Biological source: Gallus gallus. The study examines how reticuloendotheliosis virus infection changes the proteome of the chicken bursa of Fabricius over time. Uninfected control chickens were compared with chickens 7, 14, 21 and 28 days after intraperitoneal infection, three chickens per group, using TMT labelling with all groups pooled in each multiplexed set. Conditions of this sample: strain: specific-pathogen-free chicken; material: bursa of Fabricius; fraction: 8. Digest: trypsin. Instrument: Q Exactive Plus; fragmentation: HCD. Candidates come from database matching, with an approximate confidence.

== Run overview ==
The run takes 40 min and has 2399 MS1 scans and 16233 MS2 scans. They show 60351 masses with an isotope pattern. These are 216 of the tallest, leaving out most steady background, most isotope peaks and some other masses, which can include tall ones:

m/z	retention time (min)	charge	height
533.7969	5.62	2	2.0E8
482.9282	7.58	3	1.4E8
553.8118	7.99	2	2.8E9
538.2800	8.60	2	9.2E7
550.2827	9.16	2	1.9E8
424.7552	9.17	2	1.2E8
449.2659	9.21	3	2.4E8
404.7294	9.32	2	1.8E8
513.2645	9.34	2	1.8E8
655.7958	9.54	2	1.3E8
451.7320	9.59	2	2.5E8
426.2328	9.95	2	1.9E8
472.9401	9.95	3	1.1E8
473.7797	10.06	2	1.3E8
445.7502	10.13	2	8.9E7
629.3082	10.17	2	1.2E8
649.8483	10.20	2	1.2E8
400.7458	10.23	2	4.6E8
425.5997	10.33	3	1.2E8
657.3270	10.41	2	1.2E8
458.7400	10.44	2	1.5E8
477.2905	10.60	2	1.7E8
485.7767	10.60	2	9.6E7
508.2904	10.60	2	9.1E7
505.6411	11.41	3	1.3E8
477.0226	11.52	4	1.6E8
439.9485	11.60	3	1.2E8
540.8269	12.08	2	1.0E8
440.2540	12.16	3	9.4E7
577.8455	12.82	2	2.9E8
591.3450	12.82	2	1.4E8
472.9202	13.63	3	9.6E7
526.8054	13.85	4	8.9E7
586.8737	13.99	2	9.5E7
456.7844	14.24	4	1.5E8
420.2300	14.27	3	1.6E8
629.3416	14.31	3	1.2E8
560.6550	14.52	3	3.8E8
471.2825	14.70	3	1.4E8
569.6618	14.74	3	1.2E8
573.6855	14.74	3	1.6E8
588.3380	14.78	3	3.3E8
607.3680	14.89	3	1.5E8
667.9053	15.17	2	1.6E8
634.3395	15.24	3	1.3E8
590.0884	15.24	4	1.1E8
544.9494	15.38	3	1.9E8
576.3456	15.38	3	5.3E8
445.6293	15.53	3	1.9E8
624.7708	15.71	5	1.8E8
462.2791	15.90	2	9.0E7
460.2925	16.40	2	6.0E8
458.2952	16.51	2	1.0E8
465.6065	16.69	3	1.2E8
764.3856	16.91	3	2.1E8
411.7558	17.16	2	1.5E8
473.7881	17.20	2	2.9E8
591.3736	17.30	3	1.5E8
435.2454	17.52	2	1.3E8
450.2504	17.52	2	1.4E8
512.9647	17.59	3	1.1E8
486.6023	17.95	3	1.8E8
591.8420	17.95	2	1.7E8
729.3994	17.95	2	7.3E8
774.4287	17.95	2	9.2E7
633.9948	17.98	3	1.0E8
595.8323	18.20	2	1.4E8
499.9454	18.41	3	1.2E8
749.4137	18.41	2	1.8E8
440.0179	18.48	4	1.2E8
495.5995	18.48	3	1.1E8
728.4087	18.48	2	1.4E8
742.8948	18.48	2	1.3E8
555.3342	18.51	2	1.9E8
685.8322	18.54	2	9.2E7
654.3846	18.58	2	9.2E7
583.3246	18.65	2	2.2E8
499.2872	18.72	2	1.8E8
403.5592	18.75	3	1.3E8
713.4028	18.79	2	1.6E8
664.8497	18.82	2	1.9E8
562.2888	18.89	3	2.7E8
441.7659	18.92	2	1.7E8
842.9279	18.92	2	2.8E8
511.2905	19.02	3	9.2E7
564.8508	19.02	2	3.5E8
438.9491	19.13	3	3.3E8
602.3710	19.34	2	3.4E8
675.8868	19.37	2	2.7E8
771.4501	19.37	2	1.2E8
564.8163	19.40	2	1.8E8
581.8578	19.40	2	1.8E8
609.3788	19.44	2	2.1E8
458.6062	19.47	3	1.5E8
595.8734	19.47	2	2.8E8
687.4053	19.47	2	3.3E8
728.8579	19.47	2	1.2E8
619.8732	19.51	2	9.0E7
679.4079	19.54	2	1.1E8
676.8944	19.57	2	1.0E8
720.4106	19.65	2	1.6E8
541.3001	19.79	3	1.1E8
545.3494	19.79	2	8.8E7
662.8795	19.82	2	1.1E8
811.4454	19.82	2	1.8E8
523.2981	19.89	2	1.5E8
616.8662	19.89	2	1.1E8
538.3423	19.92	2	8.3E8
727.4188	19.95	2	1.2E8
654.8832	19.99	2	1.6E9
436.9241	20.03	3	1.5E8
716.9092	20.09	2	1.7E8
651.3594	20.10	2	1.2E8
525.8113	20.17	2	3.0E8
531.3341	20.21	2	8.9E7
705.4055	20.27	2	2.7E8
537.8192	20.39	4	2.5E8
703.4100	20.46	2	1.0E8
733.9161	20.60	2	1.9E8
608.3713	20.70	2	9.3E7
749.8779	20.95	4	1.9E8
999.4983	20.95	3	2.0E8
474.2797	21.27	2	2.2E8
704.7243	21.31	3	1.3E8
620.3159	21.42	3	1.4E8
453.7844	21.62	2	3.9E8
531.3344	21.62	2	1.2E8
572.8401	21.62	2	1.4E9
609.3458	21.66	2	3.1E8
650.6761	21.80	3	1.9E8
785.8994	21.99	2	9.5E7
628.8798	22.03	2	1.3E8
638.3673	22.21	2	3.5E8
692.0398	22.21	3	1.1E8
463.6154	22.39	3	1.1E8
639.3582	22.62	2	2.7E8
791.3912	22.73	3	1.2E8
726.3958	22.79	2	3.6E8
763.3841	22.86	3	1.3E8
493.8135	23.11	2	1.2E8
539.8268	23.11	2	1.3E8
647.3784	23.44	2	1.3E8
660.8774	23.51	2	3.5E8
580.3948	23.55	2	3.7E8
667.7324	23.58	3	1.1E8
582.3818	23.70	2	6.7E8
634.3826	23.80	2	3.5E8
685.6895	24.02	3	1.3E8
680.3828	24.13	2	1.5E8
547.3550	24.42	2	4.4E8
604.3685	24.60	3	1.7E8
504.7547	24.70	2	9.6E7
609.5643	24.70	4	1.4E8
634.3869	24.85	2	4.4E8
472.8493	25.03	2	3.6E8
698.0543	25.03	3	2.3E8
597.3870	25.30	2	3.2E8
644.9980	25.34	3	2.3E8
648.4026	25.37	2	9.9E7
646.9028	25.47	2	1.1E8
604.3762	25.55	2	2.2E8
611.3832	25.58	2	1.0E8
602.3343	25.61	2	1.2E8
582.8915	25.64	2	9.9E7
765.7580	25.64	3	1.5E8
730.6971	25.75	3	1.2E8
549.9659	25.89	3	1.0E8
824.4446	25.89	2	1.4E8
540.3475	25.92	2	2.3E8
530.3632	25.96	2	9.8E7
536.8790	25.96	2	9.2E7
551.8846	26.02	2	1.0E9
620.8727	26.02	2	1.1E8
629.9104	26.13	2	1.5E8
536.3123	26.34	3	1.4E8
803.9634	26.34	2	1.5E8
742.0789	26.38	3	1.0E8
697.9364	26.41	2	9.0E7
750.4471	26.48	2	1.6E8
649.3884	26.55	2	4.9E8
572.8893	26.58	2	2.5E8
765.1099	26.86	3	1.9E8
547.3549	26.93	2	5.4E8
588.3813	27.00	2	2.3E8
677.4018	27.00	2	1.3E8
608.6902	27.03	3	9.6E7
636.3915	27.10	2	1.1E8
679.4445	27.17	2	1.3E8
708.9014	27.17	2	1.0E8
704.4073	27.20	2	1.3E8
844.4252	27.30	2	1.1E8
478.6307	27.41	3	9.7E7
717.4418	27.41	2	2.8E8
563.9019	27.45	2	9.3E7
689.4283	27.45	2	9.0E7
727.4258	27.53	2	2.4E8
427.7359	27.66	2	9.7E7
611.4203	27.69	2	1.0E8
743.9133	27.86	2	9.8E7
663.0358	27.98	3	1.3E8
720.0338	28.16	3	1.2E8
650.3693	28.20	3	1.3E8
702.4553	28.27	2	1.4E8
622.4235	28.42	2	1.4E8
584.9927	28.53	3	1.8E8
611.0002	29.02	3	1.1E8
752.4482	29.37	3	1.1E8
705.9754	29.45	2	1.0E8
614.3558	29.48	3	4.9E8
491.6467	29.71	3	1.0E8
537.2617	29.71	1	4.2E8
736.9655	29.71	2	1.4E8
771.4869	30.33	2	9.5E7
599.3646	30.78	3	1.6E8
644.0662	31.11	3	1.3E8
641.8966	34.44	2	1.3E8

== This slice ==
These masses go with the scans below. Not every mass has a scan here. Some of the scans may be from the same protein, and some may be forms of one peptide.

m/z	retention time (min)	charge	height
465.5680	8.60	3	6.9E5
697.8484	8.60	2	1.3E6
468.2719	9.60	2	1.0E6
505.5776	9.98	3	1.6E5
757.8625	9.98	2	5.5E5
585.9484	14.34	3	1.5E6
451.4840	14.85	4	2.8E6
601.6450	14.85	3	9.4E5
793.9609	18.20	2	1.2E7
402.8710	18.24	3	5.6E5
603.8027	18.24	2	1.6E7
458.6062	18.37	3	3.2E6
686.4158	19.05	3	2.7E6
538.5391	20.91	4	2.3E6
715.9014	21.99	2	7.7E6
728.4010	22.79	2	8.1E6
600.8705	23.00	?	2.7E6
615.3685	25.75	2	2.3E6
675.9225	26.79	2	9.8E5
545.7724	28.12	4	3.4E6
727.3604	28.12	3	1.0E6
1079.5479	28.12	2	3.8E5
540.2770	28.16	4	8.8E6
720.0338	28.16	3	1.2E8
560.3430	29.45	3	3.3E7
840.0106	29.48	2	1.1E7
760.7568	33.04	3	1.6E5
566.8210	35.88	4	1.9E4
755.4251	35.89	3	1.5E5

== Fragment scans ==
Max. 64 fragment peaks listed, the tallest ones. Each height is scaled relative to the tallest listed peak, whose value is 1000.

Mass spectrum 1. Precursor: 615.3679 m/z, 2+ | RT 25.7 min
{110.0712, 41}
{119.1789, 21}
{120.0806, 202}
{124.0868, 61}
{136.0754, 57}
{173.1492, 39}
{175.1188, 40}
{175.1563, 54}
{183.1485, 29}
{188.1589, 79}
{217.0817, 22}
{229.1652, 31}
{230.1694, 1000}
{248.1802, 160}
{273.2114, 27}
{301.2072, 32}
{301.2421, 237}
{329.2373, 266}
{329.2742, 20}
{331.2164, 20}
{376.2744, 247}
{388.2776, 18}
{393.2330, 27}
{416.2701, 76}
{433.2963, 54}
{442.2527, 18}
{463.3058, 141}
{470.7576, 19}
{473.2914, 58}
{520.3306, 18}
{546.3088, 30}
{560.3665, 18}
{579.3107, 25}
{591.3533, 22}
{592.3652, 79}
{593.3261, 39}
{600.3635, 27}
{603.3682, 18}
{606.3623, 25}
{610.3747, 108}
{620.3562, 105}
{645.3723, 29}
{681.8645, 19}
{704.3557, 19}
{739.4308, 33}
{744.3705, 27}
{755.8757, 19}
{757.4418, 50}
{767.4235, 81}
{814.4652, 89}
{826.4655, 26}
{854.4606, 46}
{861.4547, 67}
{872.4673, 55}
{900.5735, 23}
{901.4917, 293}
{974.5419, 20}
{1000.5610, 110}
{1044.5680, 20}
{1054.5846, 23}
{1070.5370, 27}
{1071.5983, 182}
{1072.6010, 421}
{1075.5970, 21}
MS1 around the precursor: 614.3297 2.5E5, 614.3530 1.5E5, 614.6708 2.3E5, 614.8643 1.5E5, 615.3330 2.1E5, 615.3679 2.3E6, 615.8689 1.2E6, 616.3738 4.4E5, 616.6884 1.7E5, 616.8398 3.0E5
Annotated peaks: 376.2744 y(1); 463.3058 y(2); 610.3747 y(3); 757.4418 y(4); 814.4652 y(5); 901.4917 y(6); 329.2373 b(1); 416.2701 b(2); 473.2914 b(3); 620.3562 b(4); 767.4235 b(5); 854.4606 b(6); 592.3652 y(3)-H2O; 739.4308 y(4)-H2O; 442.2527 y(6)-H2O++; 301.2421 a(1); 388.2776 a(2); 826.4655 a(6); 606.3623 precursor-H2O++; 120.0806 F immonium; 230.1694 tag ion
Sequence: (+229.16)-VSGFFSK(+229.16) (0.99)
Source protein: Synaptic Ras GTPase activating protein 1 (SYNGAP1, A0A8V0YAH9)

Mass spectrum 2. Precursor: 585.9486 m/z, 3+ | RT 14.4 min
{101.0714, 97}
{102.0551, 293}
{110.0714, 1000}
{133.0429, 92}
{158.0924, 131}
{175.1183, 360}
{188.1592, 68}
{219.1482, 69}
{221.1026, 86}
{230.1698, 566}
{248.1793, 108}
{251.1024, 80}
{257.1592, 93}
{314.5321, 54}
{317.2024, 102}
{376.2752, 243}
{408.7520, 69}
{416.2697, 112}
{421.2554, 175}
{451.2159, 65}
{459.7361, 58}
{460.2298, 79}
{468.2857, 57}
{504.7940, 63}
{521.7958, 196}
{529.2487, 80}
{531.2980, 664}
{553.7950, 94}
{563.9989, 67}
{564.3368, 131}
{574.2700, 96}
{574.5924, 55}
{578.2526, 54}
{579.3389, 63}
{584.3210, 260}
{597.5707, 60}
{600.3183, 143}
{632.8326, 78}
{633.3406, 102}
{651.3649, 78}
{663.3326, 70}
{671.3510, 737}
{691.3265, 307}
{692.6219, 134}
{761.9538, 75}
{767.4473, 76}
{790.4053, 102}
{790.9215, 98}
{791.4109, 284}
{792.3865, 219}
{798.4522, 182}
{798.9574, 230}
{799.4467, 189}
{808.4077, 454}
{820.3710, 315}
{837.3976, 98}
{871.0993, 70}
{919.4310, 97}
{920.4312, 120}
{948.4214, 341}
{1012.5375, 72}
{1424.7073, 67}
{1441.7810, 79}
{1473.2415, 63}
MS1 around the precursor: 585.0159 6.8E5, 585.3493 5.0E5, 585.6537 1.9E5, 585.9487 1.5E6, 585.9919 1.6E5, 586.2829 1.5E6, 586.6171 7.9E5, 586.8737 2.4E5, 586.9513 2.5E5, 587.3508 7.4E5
Annotated peaks: 175.1183 y(1); 421.2554 y(3); 584.3210 y(4); 671.3510 y(5); 808.4077 y(6); 317.2024 b(1); 416.2697 b(2); 531.2980 b(3); 691.3265 b(4); 820.3710 b(5); 948.4214 b(6); 158.0924 y(1)-NH3; 257.1592 y(2)-NH3; 790.4053 y(6)-H2O; 459.7361 y(7)-H2O++; 460.2298 y(7)-NH3++; 578.2526 b(8)-NH3++; 663.3326 a(4); 920.4312 a(6); 251.1024 internal-SY; 101.0714 Q immonium; 102.0551 E immonium; 110.0714 H immonium; 133.0429 C(cam) immonium; 230.1698 tag ion
Sequence: (+229.16)-SVDC(+57.02)EQHSYFVR (0.99)
Source protein: Synaptic Ras GTPase activating protein 1 (SYNGAP1, A0A8V0YAH9)

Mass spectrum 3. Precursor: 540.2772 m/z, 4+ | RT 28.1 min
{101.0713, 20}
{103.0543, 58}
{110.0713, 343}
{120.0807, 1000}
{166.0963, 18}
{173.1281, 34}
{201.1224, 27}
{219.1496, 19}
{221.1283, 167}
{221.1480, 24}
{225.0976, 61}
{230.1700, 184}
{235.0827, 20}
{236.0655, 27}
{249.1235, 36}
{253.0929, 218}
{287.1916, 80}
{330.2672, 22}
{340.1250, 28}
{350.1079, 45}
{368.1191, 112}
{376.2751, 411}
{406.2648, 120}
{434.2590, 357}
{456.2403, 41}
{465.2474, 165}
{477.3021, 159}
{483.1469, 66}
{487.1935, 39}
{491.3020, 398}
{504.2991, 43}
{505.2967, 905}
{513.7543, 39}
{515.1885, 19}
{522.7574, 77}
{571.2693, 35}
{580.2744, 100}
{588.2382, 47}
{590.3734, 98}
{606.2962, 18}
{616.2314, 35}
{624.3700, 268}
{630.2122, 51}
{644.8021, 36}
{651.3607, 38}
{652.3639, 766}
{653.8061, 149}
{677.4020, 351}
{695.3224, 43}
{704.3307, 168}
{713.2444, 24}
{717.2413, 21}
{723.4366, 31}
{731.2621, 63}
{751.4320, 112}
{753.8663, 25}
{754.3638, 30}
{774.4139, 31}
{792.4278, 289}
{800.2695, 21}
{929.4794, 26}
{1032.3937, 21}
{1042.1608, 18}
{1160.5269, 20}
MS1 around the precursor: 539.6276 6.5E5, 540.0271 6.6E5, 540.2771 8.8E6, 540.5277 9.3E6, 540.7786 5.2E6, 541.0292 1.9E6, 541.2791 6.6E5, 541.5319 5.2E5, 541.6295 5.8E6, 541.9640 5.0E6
Annotated peaks: 376.2751 y(1); 491.3020 y(2); 590.3734 y(3); 677.4020 y(4); 792.4278 y(5); 929.4794 y(6); 465.2474 y(6)++; 522.7574 y(7)++; 580.2744 y(8)++; 653.8061 y(9)++; 704.3307 y(10)++; 753.8663 y(11)++; 287.1916 b(1); 434.2590 b(2); 505.2967 b(3); 652.3639 b(4); 751.4320 b(5); 774.4139 y(5)-H2O; 456.2403 y(6)-H2O++; 513.7543 y(7)-H2O++; 571.2693 y(8)-H2O++; 644.8021 y(9)-H2O++; 695.3224 y(10)-H2O++; 406.2648 a(2); 477.3021 a(3); 624.3700 a(4); 723.4366 a(5); 173.1281 internal-VT-CO; 201.1224 internal-VT; 221.1283 internal-TF-CO; 225.0976 internal-DH-CO; 249.1235 internal-TF; 253.0929 internal-DH; 340.1250 internal-HDS; 368.1191 internal-DDH; 483.1469 internal-DDHD; 515.1885 internal-FDDH; 110.0713 H immonium; 120.0807 F immonium; 230.1700 tag ion; 754.3638 y(11)++ M+1
Sequence: (+229.16)-GFAFVTFDDHDSVDK(+229.16) (0.99)
Source protein: Heterogeneous nuclear ribonucleoprotein A1 (HNRNPA1, A0A8V0ZRC6)

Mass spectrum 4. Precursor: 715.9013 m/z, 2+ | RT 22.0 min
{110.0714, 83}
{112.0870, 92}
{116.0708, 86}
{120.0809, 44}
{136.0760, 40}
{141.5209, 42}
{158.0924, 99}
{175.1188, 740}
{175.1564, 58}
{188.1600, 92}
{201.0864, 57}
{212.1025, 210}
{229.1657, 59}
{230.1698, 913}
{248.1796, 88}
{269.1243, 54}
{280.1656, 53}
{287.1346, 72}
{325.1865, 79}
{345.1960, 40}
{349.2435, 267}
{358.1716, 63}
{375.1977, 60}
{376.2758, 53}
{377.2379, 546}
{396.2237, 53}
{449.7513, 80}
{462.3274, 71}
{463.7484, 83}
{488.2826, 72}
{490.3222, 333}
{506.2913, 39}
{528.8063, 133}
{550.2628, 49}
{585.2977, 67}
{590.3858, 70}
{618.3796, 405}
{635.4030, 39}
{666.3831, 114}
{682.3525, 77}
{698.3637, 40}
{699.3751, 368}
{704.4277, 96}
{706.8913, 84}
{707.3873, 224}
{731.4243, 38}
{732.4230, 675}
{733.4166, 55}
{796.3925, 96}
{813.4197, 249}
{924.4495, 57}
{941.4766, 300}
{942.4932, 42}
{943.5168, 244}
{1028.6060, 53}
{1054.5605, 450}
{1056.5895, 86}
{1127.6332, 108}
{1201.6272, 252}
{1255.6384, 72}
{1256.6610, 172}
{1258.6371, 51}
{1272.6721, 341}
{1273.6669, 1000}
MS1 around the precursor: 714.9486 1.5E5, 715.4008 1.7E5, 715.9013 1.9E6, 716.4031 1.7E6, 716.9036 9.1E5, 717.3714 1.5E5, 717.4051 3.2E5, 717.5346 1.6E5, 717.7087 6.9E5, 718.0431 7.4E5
Annotated peaks: 175.1188 y(1); 375.1977 y(3); 488.2826 y(4); 699.3751 y(6); 813.4197 y(7); 941.4766 y(8); 1054.5605 y(9); 377.2379 b(1); 490.3222 b(2); 618.3796 b(3); 732.4230 b(4); 943.5168 b(6); 1127.6332 b(8); 158.0924 y(1)-NH3; 287.1346 y(2)-NH3; 358.1716 y(3)-NH3; 585.2977 y(5)-NH3; 682.3525 y(6)-NH3; 796.3925 y(7)-NH3; 924.4495 y(8)-NH3; 349.2435 a(1); 462.3274 a(2); 590.3858 a(3); 704.4277 a(4); 706.8913 precursor-H2O++; 707.3873 precursor-NH3++; 201.0864 internal-AE; 212.1025 internal-NP; 325.1865 internal-PNL; 396.2237 internal-PNLA; 112.0870 R-NH3 immonium; 120.0809 F immonium; 230.1698 tag ion
Sequence: (+229.16)-FLQNPNLAER (0.99)
Source protein: Acyl-coenzyme A thioesterase 8 (ACOT8, A0A8V0YMJ0)

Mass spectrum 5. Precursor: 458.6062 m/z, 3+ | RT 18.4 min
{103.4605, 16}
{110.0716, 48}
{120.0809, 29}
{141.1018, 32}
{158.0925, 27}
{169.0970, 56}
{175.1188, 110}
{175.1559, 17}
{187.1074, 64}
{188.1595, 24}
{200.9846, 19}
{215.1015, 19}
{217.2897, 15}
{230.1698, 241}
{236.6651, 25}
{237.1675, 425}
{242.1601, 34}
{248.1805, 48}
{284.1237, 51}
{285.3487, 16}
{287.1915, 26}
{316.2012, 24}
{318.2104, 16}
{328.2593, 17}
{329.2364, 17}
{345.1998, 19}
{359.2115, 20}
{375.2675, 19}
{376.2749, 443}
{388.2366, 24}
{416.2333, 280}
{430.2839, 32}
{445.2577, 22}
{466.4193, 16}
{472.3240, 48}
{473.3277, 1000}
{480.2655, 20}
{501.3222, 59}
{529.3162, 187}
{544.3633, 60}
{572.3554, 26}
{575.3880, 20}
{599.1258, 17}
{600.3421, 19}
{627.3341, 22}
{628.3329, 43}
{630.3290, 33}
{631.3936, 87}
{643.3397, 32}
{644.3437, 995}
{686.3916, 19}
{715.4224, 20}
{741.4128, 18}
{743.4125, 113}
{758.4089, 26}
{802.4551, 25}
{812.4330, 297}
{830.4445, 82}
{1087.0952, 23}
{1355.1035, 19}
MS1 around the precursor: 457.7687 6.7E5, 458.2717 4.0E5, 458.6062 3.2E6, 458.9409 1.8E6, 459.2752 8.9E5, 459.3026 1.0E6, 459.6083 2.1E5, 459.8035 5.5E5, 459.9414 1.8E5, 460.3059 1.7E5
Annotated peaks: nothing assigned
Sequence: no peptide assigned

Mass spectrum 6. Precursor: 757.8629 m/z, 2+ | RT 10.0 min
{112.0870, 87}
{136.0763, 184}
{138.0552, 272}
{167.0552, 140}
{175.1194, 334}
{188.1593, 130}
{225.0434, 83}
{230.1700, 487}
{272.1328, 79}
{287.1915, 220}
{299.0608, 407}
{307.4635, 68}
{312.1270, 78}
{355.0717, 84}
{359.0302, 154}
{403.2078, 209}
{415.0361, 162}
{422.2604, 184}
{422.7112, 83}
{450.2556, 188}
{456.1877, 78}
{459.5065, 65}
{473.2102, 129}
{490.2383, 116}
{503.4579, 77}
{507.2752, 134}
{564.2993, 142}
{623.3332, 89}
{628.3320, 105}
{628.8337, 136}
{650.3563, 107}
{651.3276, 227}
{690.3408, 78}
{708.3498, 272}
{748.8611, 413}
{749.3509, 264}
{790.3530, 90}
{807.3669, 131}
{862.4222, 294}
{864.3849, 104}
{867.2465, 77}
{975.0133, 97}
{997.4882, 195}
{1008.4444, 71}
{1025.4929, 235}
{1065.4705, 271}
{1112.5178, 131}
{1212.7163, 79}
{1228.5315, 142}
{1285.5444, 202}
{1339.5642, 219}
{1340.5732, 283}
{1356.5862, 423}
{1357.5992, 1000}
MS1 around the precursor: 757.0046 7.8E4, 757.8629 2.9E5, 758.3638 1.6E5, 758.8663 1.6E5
Annotated peaks: 175.1194 y(1); 403.2078 y(4); 490.2383 y(5); 807.3669 y(8); 864.3849 y(9); 1008.4444 y(11); 1065.4705 y(12); 1228.5315 y(13); 287.1915 b(1); 450.2556 b(2); 507.2752 b(3); 564.2993 b(4); 651.3276 b(5); 708.3498 b(6); 862.4222 b(8); 1025.4929 b(9); 1112.5178 b(10); 272.1328 y(2)-NH3; 473.2102 y(5)-NH3; 790.3530 y(8)-NH3; 690.3408 b(6)-H2O; 422.2604 a(2); 623.3332 a(5); 997.4882 a(9); 748.8611 precursor-H2O++; 749.3509 precursor-NH3++; 112.0870 R-NH3 immonium; 136.0763 Y immonium; 230.1700 tag ion
Sequence: (+229.16)-GYGGSGPGYSGGNR (0.99)
Source protein: Heterogeneous nuclear ribonucleoprotein A1 (HNRNPA1, A0A8V0ZRC6)

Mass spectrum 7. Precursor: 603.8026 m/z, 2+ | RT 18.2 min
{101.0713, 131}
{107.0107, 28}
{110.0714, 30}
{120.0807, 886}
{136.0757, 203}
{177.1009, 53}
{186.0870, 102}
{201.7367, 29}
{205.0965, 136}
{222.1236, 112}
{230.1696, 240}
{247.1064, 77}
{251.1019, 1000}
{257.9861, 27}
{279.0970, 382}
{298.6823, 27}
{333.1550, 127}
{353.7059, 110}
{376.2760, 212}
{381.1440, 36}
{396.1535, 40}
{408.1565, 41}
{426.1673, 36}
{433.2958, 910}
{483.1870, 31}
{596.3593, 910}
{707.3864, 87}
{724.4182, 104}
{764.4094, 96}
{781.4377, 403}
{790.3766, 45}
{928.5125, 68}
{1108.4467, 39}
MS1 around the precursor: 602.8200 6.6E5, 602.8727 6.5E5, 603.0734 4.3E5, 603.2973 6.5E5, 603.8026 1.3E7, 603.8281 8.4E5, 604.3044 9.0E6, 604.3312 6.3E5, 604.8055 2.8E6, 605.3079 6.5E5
Annotated peaks: 376.2760 y(1); 433.2958 y(2); 596.3593 y(3); 724.4182 y(4); 781.4377 y(5); 928.5125 y(6); 279.0970 b(2); 426.1673 b(3); 483.1870 b(4); 707.3864 y(4)-NH3; 764.4094 y(5)-NH3; 408.1565 b(3)-H2O; 251.1019 a(2); 177.1009 internal-FG-CO; 186.0870 internal-GQ; 205.0965 internal-FG; 333.1550 internal-FGQ; 101.0713 Q immonium; 120.0807 F immonium; 136.0757 Y immonium; 230.1696 tag ion
Sequence: DYFGQYGK(+229.16) (0.99)
Source protein: Heterogeneous nuclear ribonucleoprotein A1 (HNRNPA1, A0A8V0ZRC6)

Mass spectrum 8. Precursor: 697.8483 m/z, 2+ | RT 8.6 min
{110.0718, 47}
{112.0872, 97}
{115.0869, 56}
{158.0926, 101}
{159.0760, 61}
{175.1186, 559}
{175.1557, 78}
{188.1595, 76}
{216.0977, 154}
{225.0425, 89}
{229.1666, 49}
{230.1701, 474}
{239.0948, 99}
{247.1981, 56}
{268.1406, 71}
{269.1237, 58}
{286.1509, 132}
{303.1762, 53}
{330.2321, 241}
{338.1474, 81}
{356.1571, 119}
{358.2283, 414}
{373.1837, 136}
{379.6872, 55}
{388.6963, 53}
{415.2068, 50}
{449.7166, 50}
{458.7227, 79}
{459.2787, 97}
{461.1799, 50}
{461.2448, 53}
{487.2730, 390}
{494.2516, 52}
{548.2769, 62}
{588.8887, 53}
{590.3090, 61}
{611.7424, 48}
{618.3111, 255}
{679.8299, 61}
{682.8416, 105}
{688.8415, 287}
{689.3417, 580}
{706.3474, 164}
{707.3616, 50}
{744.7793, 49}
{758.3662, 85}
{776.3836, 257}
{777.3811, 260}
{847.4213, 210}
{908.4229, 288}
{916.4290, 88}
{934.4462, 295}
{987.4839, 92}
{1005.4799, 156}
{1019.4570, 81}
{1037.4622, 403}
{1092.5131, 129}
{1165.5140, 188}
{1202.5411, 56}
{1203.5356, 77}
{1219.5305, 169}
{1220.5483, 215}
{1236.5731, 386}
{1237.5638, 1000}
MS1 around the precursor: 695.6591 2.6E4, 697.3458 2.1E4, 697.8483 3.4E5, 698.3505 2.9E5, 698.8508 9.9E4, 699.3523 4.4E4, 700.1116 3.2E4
Annotated peaks: 175.1186 y(1); 303.1762 y(2); 461.2448 y(4); 548.2769 y(5); 706.3474 y(7); 777.3811 y(8); 908.4229 y(9); 1037.4622 y(10); 358.2283 b(1); 487.2730 b(2); 618.3111 b(3); 689.3417 b(4); 776.3836 b(5); 847.4213 b(6); 934.4462 b(7); 1005.4799 b(8); 1092.5131 b(9); 158.0926 y(1)-NH3; 286.1509 y(2)-NH3; 373.1837 y(3)-NH3; 1019.4570 y(10)-H2O; 758.3662 b(5)-H2O; 916.4290 b(7)-H2O; 987.4839 b(8)-H2O; 1203.5356 b(10)-NH3; 330.2321 a(1); 459.2787 a(2); 590.3090 a(3); 688.8415 precursor-H2O++; 159.0760 internal-AS; 216.0977 internal-SQ; 112.0872 R-NH3 immonium; 230.1701 tag ion
Sequence: (+229.16)-QEMASASASQR (0.99)
Source protein: Heterogeneous nuclear ribonucleoprotein A1 (HNRNPA1, A0A8V0ZRC6)

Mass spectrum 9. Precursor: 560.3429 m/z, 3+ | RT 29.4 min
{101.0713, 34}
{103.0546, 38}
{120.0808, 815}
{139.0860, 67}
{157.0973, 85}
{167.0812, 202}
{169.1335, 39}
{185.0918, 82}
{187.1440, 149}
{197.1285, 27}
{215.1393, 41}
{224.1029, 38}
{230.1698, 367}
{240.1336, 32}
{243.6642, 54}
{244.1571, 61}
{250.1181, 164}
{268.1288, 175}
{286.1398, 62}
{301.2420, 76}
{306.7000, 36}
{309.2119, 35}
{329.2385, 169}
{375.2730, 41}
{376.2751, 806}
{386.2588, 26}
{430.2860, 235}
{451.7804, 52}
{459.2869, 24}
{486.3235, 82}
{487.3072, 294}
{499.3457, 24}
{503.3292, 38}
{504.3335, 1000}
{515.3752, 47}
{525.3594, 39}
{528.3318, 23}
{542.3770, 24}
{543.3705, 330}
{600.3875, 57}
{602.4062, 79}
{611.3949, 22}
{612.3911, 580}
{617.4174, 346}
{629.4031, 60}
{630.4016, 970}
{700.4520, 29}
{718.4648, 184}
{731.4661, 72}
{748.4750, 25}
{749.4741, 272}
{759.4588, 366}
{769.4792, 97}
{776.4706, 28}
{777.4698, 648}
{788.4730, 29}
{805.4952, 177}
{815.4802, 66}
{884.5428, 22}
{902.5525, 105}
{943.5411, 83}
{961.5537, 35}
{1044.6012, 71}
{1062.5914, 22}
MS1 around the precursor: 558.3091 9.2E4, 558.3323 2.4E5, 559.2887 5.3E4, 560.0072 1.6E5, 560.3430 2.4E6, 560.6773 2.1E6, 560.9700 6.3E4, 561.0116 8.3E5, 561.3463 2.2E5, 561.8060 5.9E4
Annotated peaks: 376.2751 y(1); 504.3335 y(2); 617.4174 y(3); 309.2119 y(3)++; 718.4648 y(4); 805.4952 y(5); 902.5525 y(6); 451.7804 y(6)++; 329.2385 b(1); 430.2860 b(2); 543.3705 b(3); 630.4016 b(4); 777.4698 b(5); 961.5537 b(7); 486.3235 y(2)-H2O; 487.3072 y(2)-NH3; 244.1571 y(2)-NH3++; 600.3875 y(3)-NH3; 700.4520 y(4)-H2O; 788.4730 y(5)-NH3; 884.5428 y(6)-H2O; 525.3594 b(3)-H2O; 612.3911 b(4)-H2O; 759.4588 b(5)-H2O; 943.5411 b(7)-H2O; 301.2420 a(1); 515.3752 a(3); 602.4062 a(4); 749.4741 a(5); 157.0973 internal-PS-CO; 167.0812 internal-PS-H2O; 185.0918 internal-PS; 187.1440 internal-TL-CO; 197.1285 internal-TL-H2O; 215.1393 internal-TL; 268.1288 internal-PST-H2O; 286.1398 internal-PST; 101.0713 Q immonium; 120.0808 F immonium; 230.1698 tag ion
Sequence: (+229.16)-VTLSFPSTLQK(+229.16) (0.99)
Source protein: Aminopeptidase (NPEPPS, A0A8V0ZZ05)

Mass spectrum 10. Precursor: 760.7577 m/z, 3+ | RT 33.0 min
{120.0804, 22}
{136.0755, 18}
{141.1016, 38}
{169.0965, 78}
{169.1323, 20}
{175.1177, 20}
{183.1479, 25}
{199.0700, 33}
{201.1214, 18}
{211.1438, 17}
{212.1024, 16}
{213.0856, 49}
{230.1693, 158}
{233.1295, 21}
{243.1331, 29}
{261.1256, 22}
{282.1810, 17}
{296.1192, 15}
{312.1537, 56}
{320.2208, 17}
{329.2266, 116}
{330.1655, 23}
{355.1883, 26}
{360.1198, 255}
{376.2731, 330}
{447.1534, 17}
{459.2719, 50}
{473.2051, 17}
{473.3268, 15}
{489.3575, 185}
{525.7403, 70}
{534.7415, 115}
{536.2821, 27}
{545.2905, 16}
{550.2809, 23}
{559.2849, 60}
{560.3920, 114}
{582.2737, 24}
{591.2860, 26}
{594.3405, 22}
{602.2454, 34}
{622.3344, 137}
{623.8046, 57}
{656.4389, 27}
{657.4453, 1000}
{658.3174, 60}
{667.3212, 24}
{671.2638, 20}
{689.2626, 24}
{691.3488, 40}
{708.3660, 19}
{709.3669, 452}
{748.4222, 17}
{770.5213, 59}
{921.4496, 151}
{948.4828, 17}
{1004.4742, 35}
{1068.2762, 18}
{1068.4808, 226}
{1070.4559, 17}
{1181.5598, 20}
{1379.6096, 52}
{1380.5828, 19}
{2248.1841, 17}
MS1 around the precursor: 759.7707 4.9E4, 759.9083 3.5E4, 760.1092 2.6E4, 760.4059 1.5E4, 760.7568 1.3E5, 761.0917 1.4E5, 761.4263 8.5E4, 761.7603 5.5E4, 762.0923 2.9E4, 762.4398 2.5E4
Annotated peaks: 376.2731 y(1); 489.3575 y(2); 560.3920 y(3); 657.4453 y(4); 329.2266 y(4)++; 770.5213 y(5); 459.2719 b(2); 622.3344 b(3); 709.3669 b(4); 921.4496 b(6); 1068.4808 b(7); 1181.5598 b(8); 691.3488 b(4)-H2O; 1379.6096 b(10)-H2O; 594.3405 a(3); 141.1016 internal-PA-CO; 169.0965 internal-PA; 183.1479 internal-IP-CO; 201.1214 internal-SL; 211.1438 internal-IP; 213.0856 internal-PD; 233.1295 internal-M(+15.99)L-CO; 243.1331 internal-LE; 261.1256 internal-M(+15.99)L; 282.1810 internal-IPA; 312.1537 internal-LES-H2O; 330.1655 internal-LES; 360.1198 internal-PDM(+15.99); 447.1534 internal-SPDM(+15.99); 473.2051 internal-PDM(+15.99)L; 602.2454 internal-PDM(+15.99)LE; 136.0755 Y immonium; 230.1693 tag ion
Sequence: (+229.16)-TQYSPDM(+15.99)LESLIPAIK(+229.16) (0.99)
Source protein: Aminopeptidase (NPEPPS, A0A8V0ZZ05)

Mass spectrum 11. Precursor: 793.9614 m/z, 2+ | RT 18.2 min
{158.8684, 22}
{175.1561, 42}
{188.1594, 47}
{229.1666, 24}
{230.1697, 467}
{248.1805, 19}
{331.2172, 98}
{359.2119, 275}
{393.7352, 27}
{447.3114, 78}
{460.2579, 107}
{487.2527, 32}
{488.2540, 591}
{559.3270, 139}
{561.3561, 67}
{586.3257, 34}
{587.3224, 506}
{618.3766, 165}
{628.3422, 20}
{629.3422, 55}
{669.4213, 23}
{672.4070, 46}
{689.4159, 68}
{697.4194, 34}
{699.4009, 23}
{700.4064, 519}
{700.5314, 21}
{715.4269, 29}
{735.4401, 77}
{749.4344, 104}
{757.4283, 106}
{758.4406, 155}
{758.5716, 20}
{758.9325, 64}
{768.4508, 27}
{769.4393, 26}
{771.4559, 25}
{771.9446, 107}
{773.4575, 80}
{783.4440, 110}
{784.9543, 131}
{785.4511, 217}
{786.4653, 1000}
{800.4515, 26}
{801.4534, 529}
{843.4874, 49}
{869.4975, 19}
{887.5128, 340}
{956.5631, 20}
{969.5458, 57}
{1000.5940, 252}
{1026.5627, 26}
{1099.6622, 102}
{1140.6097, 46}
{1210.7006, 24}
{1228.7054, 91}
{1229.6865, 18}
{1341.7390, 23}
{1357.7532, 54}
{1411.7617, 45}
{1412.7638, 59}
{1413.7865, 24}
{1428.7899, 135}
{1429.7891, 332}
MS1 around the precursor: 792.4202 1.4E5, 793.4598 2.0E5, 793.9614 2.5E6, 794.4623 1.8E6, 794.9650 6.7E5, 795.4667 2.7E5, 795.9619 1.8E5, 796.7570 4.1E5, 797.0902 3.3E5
Annotated peaks: 447.3114 y(2); 561.3561 y(3); 618.3766 y(4); 689.4159 y(5); 786.4653 y(6); 393.7352 y(6)++; 887.5128 y(7); 1000.5940 y(8); 1099.6622 y(9); 1228.7054 y(10); 359.2119 b(1); 488.2540 b(2); 587.3224 b(3); 700.4064 b(4); 801.4534 b(5); 969.5458 b(7); 1026.5627 b(8); 1140.6097 b(9); 749.4344 b(10)++; 769.4393 y(6)-NH3; 869.4975 y(7)-H2O; 1210.7006 y(10)-H2O; 783.4440 b(5)-H2O; 331.2172 a(1); 460.2579 a(2); 559.3270 a(3); 672.4070 a(4); 773.4575 a(5); 784.9543 precursor-H2O++; 785.4511 precursor-NH3++; 697.4194 internal-PAGNK(+229.16); 230.1697 tag ion
Sequence: (+229.16)-EEVLTPAGNK(+229.16)A (0.99)
Source protein: Heterogeneous nuclear ribonucleoprotein A1 (HNRNPA1, A0A8V0ZRC6)

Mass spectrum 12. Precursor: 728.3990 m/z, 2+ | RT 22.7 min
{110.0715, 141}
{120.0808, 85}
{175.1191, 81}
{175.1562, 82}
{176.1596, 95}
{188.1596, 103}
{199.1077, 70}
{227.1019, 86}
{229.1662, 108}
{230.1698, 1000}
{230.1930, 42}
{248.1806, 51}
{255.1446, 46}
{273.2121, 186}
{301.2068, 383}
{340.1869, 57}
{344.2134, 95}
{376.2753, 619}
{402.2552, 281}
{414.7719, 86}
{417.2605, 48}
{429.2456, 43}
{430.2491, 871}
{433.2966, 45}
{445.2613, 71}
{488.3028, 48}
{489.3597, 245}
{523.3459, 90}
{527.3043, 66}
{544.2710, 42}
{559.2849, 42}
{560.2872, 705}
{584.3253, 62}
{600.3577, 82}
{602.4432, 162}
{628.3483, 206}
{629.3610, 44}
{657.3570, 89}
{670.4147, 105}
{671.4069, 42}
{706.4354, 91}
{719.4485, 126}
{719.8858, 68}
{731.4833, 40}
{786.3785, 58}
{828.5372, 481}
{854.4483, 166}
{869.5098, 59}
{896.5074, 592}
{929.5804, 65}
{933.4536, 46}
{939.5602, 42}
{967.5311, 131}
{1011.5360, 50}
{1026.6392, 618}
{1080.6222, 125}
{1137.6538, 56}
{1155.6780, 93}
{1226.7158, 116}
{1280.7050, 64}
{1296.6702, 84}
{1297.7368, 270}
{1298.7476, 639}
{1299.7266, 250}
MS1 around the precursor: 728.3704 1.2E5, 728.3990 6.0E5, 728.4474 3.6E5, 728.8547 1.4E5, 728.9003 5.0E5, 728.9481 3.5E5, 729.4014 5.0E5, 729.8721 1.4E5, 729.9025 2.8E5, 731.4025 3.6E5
Annotated peaks: 376.2753 y(1); 523.3459 y(2); 670.4147 y(3); 896.5074 y(5); 1011.5360 y(6); 344.2134 b(1); 445.2613 b(2); 560.2872 b(3); 786.3785 b(5); 933.4536 b(6); 417.2605 a(2); 719.8858 precursor-NH3++; 120.0808 F immonium; 230.1698 tag ion
Sequence: (+229.16)-NTDPEFFK(+229.16) (0.99)
Source protein: Microtubule associated protein 1A (MAP1A, A0A8V0X6D0)

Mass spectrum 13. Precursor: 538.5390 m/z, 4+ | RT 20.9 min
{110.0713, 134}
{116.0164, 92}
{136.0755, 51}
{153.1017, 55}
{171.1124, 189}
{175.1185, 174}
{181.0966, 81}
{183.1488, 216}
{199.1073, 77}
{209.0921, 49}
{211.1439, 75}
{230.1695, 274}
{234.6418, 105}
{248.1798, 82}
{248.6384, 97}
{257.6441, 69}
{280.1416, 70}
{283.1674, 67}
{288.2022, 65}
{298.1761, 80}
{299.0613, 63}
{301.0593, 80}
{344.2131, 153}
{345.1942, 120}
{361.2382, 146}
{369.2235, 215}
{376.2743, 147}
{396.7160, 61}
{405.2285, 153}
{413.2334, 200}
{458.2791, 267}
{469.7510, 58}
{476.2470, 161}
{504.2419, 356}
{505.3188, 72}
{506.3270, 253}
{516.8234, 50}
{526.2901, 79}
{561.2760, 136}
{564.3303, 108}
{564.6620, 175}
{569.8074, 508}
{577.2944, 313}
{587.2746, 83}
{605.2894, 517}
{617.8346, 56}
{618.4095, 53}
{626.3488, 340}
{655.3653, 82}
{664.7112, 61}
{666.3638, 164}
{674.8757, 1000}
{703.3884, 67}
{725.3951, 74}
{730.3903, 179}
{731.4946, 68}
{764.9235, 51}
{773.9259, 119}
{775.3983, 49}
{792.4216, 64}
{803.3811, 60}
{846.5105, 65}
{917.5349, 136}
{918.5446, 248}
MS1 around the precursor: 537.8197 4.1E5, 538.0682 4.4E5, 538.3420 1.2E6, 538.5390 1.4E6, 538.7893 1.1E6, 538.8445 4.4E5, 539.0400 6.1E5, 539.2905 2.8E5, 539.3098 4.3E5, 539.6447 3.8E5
Annotated peaks: 175.1185 y(1); 369.2235 y(3); 405.2285 y(6)++; 469.7510 y(7)++; 526.2901 y(8)++; 569.8074 y(9)++; 626.3488 y(10)++; 674.8757 y(11)++; 725.3951 y(12)++; 773.9259 y(13)++; 344.2131 b(2); 504.2419 b(3); 605.2894 b(4); 655.3653 y(5)-NH3; 792.4216 y(6)-NH3; 396.7160 y(6)-NH3++; 617.8346 y(10)-NH3++; 666.3638 y(11)-NH3++; 764.9235 y(13)-H2O++; 587.2746 b(4)-H2O; 476.2470 a(3); 577.2944 a(4); 171.1124 internal-TP-CO; 181.0966 internal-TP-H2O; 183.1488 internal-PL-CO; 199.1073 internal-TP; 211.1439 internal-PL; 298.1761 internal-PLS; 110.0713 H immonium; 230.1695 tag ion
Sequence: (+229.16)-GGC(+57.02)TPTPLSLEHFRPPR (0.99)
Source protein: Heterogeneous nuclear ribonucleoprotein A1 (HNRNPA1, A0A8V0ZRC6)

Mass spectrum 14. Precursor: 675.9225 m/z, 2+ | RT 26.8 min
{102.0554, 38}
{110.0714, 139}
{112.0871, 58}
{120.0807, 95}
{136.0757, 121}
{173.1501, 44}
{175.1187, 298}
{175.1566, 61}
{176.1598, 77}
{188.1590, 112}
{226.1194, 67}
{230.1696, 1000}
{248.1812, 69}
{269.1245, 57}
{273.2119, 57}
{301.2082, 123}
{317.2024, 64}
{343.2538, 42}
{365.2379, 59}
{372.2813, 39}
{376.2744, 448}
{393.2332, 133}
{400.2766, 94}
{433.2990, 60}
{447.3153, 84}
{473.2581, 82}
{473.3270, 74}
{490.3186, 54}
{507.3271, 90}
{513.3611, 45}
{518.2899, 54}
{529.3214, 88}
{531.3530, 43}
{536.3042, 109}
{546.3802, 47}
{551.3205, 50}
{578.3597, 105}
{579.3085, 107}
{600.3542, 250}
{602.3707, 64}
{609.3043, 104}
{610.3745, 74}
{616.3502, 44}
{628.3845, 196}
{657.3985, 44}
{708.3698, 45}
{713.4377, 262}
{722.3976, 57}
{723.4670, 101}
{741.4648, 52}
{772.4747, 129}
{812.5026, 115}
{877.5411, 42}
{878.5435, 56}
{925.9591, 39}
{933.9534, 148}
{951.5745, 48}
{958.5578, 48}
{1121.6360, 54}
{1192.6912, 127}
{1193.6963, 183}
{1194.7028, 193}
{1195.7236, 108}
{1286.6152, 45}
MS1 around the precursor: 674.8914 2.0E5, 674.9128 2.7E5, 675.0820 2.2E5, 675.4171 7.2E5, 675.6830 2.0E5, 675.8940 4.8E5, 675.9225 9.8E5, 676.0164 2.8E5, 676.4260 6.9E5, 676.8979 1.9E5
Annotated peaks: 376.2744 y(1); 447.3153 y(2); 610.3745 y(3); 723.4670 y(4); 951.5745 y(6); 301.2082 b(1); 400.2766 b(2); 513.3611 b(3); 628.3845 b(4); 741.4648 b(5); 273.2119 a(1); 372.2813 a(2); 136.0757 Y immonium; 230.1696 tag ion
Sequence: (+229.16)-AVLDIYAK(+229.16) (0.99)
Source protein: Microtubule associated protein 1A (MAP1A, A0A8V0X6D0)

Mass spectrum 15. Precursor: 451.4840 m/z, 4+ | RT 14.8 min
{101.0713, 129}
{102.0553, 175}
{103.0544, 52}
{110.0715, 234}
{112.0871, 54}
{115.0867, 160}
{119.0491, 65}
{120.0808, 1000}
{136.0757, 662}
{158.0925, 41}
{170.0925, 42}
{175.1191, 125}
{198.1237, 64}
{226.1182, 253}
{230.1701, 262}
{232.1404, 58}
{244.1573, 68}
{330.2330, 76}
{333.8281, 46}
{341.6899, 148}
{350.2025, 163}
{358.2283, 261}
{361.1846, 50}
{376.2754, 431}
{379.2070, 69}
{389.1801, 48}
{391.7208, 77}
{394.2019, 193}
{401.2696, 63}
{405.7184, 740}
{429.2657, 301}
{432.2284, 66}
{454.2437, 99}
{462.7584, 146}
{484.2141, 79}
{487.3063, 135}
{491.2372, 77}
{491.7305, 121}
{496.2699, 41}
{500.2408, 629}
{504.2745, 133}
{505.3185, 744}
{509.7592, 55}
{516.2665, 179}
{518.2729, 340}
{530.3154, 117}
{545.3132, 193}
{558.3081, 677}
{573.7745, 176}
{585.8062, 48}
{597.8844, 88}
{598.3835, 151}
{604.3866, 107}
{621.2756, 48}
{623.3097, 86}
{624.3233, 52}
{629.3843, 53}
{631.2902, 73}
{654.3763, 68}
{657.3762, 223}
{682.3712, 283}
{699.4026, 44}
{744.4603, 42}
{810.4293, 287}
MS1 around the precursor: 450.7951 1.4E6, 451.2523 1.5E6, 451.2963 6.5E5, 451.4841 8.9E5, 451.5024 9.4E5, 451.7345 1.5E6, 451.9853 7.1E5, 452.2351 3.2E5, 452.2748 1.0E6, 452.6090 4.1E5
Annotated peaks: 175.1191 y(1); 232.1404 y(2); 379.2070 y(3); 516.2665 y(4); 631.2902 y(5); 394.2019 y(6)++; 500.2408 y(8)++; 333.8281 y(8)+++; 573.7745 y(9)++; 623.3097 y(10)++; 358.2283 b(1); 429.2657 b(2); 558.3081 b(3); 657.3762 b(4); 158.0925 y(1)-NH3; 491.2372 y(8)-H2O++; 491.7305 y(8)-NH3++; 330.2330 a(1); 401.2696 a(2); 530.3154 a(3); 629.3843 a(4); 484.2141 internal-PDRD; 621.2756 internal-PDRDH; 101.0713 Q immonium; 102.0553 E immonium; 110.0715 H immonium; 112.0871 R-NH3 immonium; 120.0808 F immonium; 230.1701 tag ion
Sequence: (+229.16)-QAEVFPDRDHFGR (0.99)
Source protein: Methylcrotonoyl-CoA carboxylase beta chain, mitochondrial (MCCC2, F1P531)

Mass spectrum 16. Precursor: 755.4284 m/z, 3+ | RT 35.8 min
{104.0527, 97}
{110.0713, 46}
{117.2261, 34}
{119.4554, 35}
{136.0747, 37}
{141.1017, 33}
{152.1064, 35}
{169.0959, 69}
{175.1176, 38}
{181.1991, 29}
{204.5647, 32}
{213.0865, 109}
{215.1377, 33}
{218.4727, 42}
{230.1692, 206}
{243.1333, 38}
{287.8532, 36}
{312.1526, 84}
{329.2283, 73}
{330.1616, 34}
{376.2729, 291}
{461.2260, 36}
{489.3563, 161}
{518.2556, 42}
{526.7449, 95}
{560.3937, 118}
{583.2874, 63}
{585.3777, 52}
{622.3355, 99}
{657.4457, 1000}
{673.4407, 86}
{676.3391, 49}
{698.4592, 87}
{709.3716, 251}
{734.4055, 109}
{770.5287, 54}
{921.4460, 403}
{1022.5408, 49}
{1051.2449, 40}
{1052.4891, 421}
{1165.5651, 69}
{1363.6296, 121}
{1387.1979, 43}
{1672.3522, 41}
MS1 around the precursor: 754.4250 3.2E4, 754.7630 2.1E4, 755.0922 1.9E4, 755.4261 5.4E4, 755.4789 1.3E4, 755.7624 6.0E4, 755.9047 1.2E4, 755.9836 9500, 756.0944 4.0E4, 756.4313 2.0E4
Compared with scan 10, the neutral mass is about 15.99 Da lighter. Recurring here: that scan's b(4), b(6), y(1), y(2), y(3), y(4), y(4)++ and y(5). Shifted by that mass: scan 10's b(7) to 1052.4891, b(8) to 1165.5651.
Annotated peaks: 376.2729 y(1); 489.3563 y(2); 560.3937 y(3); 657.4457 y(4); 329.2283 y(4)++; 770.5287 y(5); 622.3355 b(3); 709.3716 b(4); 921.4460 b(6); 1052.4891 b(7); 1165.5651 b(8); 1363.6296 b(10)-H2O; 141.1017 internal-PA-CO; 169.0959 internal-PA; 213.0865 internal-PD; 215.1377 internal-LE-CO; 243.1333 internal-LE; 312.1526 internal-LES-H2O; 330.1616 internal-LES; 104.0527 M immonium; 136.0747 Y immonium; 230.1692 tag ion
Sequence: (+229.16)-TQYSPDMLESLIPAIK(+229.16) (0.99)
Source protein: Aminopeptidase (NPEPPS, A0A8V0ZZ05)

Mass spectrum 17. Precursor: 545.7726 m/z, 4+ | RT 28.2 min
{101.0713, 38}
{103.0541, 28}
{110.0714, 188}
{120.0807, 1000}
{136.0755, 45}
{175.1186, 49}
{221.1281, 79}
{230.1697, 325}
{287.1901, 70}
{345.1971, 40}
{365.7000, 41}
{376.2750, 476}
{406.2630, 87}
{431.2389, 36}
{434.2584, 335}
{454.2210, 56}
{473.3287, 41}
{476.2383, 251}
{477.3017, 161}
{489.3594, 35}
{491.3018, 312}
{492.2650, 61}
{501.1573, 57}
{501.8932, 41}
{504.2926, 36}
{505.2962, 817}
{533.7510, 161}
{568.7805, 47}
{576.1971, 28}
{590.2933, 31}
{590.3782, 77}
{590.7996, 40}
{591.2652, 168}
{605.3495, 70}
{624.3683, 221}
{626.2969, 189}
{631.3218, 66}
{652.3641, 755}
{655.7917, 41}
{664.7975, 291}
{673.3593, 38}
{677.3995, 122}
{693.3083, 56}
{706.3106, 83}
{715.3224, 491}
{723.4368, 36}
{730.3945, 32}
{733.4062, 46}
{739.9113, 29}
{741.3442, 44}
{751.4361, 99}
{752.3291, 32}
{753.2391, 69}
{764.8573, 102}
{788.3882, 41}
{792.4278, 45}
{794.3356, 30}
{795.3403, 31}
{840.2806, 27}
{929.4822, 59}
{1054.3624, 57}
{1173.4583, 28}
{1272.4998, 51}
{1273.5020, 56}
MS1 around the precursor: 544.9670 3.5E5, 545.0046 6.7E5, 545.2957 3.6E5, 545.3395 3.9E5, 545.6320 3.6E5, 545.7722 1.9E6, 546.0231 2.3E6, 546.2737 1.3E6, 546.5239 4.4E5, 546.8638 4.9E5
Relative to scan 3, the neutral mass is about 21.98 Da heavier. Shared peaks include that scan's b(3), b(4), b(5), y(1), y(2), y(4), y(5) and y(6). Shifted by that mass, divided by the ion's charge: that scan's y(7)++ to 533.7510, y(8)++ to 591.2652, y(9)++ to 664.7975, y(10)++ to 715.3224, y(11)++ to 764.8573.
Annotated peaks: 376.2750 y(1); 491.3018 y(2); 677.3995 y(4); 792.4278 y(5); 929.4822 y(6); 533.7510 y(7)++; 591.2652 y(8)++; 664.7975 y(9)++; 715.3224 y(10)++; 764.8573 y(11)++; 287.1901 b(1); 434.2584 b(2); 505.2962 b(3); 652.3641 b(4); 751.4361 b(5); 655.7917 y(9)-H2O++; 706.3106 y(10)-H2O++; 406.2630 a(2); 477.3017 a(3); 624.3683 a(4); 723.4368 a(5); 501.1573 internal-TFDD(+21.98); 110.0714 H immonium; 120.0807 F immonium; 230.1697 tag ion
Sequence: (+229.16)-GFAFVTFDDHDSVDK(+229.16) with a sodium ion in place of a proton (+21.982 Da); the site is not settled (0.90)
Source protein: Heterogeneous nuclear ribonucleoprotein A1 (HNRNPA1, A0A8V0ZRC6)

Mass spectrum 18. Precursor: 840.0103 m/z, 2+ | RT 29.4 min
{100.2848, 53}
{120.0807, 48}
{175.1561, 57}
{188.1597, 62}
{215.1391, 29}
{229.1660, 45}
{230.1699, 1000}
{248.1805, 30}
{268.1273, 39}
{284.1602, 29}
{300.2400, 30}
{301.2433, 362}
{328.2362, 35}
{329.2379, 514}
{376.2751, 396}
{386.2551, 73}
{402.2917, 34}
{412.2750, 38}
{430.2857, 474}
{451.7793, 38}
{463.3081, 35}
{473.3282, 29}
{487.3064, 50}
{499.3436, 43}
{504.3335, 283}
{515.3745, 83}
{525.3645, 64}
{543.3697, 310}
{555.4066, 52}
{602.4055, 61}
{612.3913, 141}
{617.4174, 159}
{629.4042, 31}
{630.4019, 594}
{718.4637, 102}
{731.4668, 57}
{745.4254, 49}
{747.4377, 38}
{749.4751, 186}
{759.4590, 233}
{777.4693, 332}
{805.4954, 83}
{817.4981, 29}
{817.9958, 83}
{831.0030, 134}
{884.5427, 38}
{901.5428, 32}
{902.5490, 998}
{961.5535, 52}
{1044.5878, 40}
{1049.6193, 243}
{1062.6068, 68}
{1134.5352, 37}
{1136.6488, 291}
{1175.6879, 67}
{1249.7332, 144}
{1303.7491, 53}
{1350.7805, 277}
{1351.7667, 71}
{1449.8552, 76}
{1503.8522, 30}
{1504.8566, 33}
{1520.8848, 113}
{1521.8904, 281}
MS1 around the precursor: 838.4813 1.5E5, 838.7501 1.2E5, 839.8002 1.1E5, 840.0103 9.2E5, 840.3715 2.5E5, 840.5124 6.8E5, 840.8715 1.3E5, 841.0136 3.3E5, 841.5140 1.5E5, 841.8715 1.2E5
Same neutral mass as scan 9, in a different charge state and at about the same time. Shared peaks include scan 9's b(7), y(1), y(2), y(3), y(4), y(5), y(6) and y(6)++.
Annotated peaks: 376.2751 y(1); 504.3335 y(2); 617.4174 y(3); 718.4637 y(4); 805.4954 y(5); 902.5490 y(6); 451.7793 y(6)++; 1049.6193 y(7); 1136.6488 y(8); 1249.7332 y(9); 1350.7805 y(10); 329.2379 b(1); 430.2857 b(2); 543.3697 b(3); 630.4019 b(4); 777.4693 b(5); 961.5535 b(7); 1062.6068 b(8); 1175.6879 b(9); 1303.7491 b(10); 487.3064 y(2)-NH3; 884.5427 y(6)-H2O; 412.2750 b(2)-H2O; 525.3645 b(3)-H2O; 612.3913 b(4)-H2O; 759.4590 b(5)-H2O; 1044.5878 b(8)-H2O; 301.2433 a(1); 402.2917 a(2); 515.3745 a(3); 602.4055 a(4); 749.4751 a(5); 831.0030 precursor-H2O++; 215.1391 internal-TL; 120.0807 F immonium; 230.1699 tag ion
Sequence: (+229.16)-VTLSFPSTLQK(+229.16) (0.99)
Source protein: Aminopeptidase (NPEPPS, A0A8V0ZZ05)

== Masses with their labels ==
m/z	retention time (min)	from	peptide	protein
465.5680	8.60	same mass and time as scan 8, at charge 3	(+229.16)-QEMASASASQR	HNRNPA1
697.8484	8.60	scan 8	(+229.16)-QEMASASASQR	HNRNPA1
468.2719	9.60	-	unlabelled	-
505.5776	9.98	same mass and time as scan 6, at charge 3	(+229.16)-GYGGSGPGYSGGNR	HNRNPA1
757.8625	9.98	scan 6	(+229.16)-GYGGSGPGYSGGNR	HNRNPA1
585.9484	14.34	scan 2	(+229.16)-SVDC(+57.02)EQHSYFVR	SYNGAP1
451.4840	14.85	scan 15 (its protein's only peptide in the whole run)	(+229.16)-QAEVFPDRDHFGR	MCCC2 (rests on one peptide)
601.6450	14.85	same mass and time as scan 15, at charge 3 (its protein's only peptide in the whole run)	(+229.16)-QAEVFPDRDHFGR	MCCC2 (rests on one peptide)
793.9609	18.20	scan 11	(+229.16)-EEVLTPAGNK(+229.16)A	HNRNPA1
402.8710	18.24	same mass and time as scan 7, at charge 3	DYFGQYGK(+229.16)	HNRNPA1
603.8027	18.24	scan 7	DYFGQYGK(+229.16)	HNRNPA1
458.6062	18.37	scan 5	unlabelled	-
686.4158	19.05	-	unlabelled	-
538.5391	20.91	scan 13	(+229.16)-GGC(+57.02)TPTPLSLEHFRPPR	HNRNPA1
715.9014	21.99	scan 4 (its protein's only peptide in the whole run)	(+229.16)-FLQNPNLAER	ACOT8 (rests on one peptide)
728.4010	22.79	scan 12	(+229.16)-NTDPEFFK(+229.16)	MAP1A
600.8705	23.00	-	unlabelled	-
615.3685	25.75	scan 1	(+229.16)-VSGFFSK(+229.16)	SYNGAP1
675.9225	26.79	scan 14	(+229.16)-AVLDIYAK(+229.16)	MAP1A
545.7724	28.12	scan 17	(+229.16)-GFAFVTFDDHDSVDK(+229.16) plus a sodium ion in place of a proton (+21.982 Da), site not determined	HNRNPA1
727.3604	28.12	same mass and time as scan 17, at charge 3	(+229.16)-GFAFVTFDDHDSVDK(+229.16) with a sodium ion in place of a proton (+21.982 Da) (unlocalised)	HNRNPA1
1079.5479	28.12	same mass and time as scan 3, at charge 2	(+229.16)-GFAFVTFDDHDSVDK(+229.16)	HNRNPA1
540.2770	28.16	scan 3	(+229.16)-GFAFVTFDDHDSVDK(+229.16)	HNRNPA1
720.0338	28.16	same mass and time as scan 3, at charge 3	(+229.16)-GFAFVTFDDHDSVDK(+229.16)	HNRNPA1
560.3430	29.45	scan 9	(+229.16)-VTLSFPSTLQK(+229.16)	NPEPPS
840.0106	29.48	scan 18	(+229.16)-VTLSFPSTLQK(+229.16)	NPEPPS
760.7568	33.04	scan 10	(+229.16)-TQYSPDM(+15.99)LESLIPAIK(+229.16)	NPEPPS
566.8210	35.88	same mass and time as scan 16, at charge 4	(+229.16)-TQYSPDMLESLIPAIK(+229.16)	NPEPPS
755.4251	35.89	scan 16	(+229.16)-TQYSPDMLESLIPAIK(+229.16)	NPEPPS

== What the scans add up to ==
- Scans 1 and 2: 2 peptides of Synaptic Ras GTPase activating protein 1 (SYNGAP1, A0A8V0YAH9). These scans cover residues 148-159 and 318-324 of its 1418 residues.
- Scans 3, 6, 7, 8, 11, 13 and 17: 6 peptides of Heterogeneous nuclear ribonucleoprotein A1 (HNRNPA1, A0A8V0ZRC6). These scans cover residues 123-130, 147-161, 184-194, 250-263, 362-378 and 393-403 of its 403 residues.
- Scans 9, 10, 16 and 18: 2 peptides of Aminopeptidase (NPEPPS, A0A8V0ZZ05). These scans cover residues 85-95 and 547-562 of its 951 residues.
- Scans 12 and 14: 2 peptides of Microtubule associated protein 1A (MAP1A, A0A8V0X6D0). These scans cover residues 1945-1952 and 3138-3145 of its 3235 residues.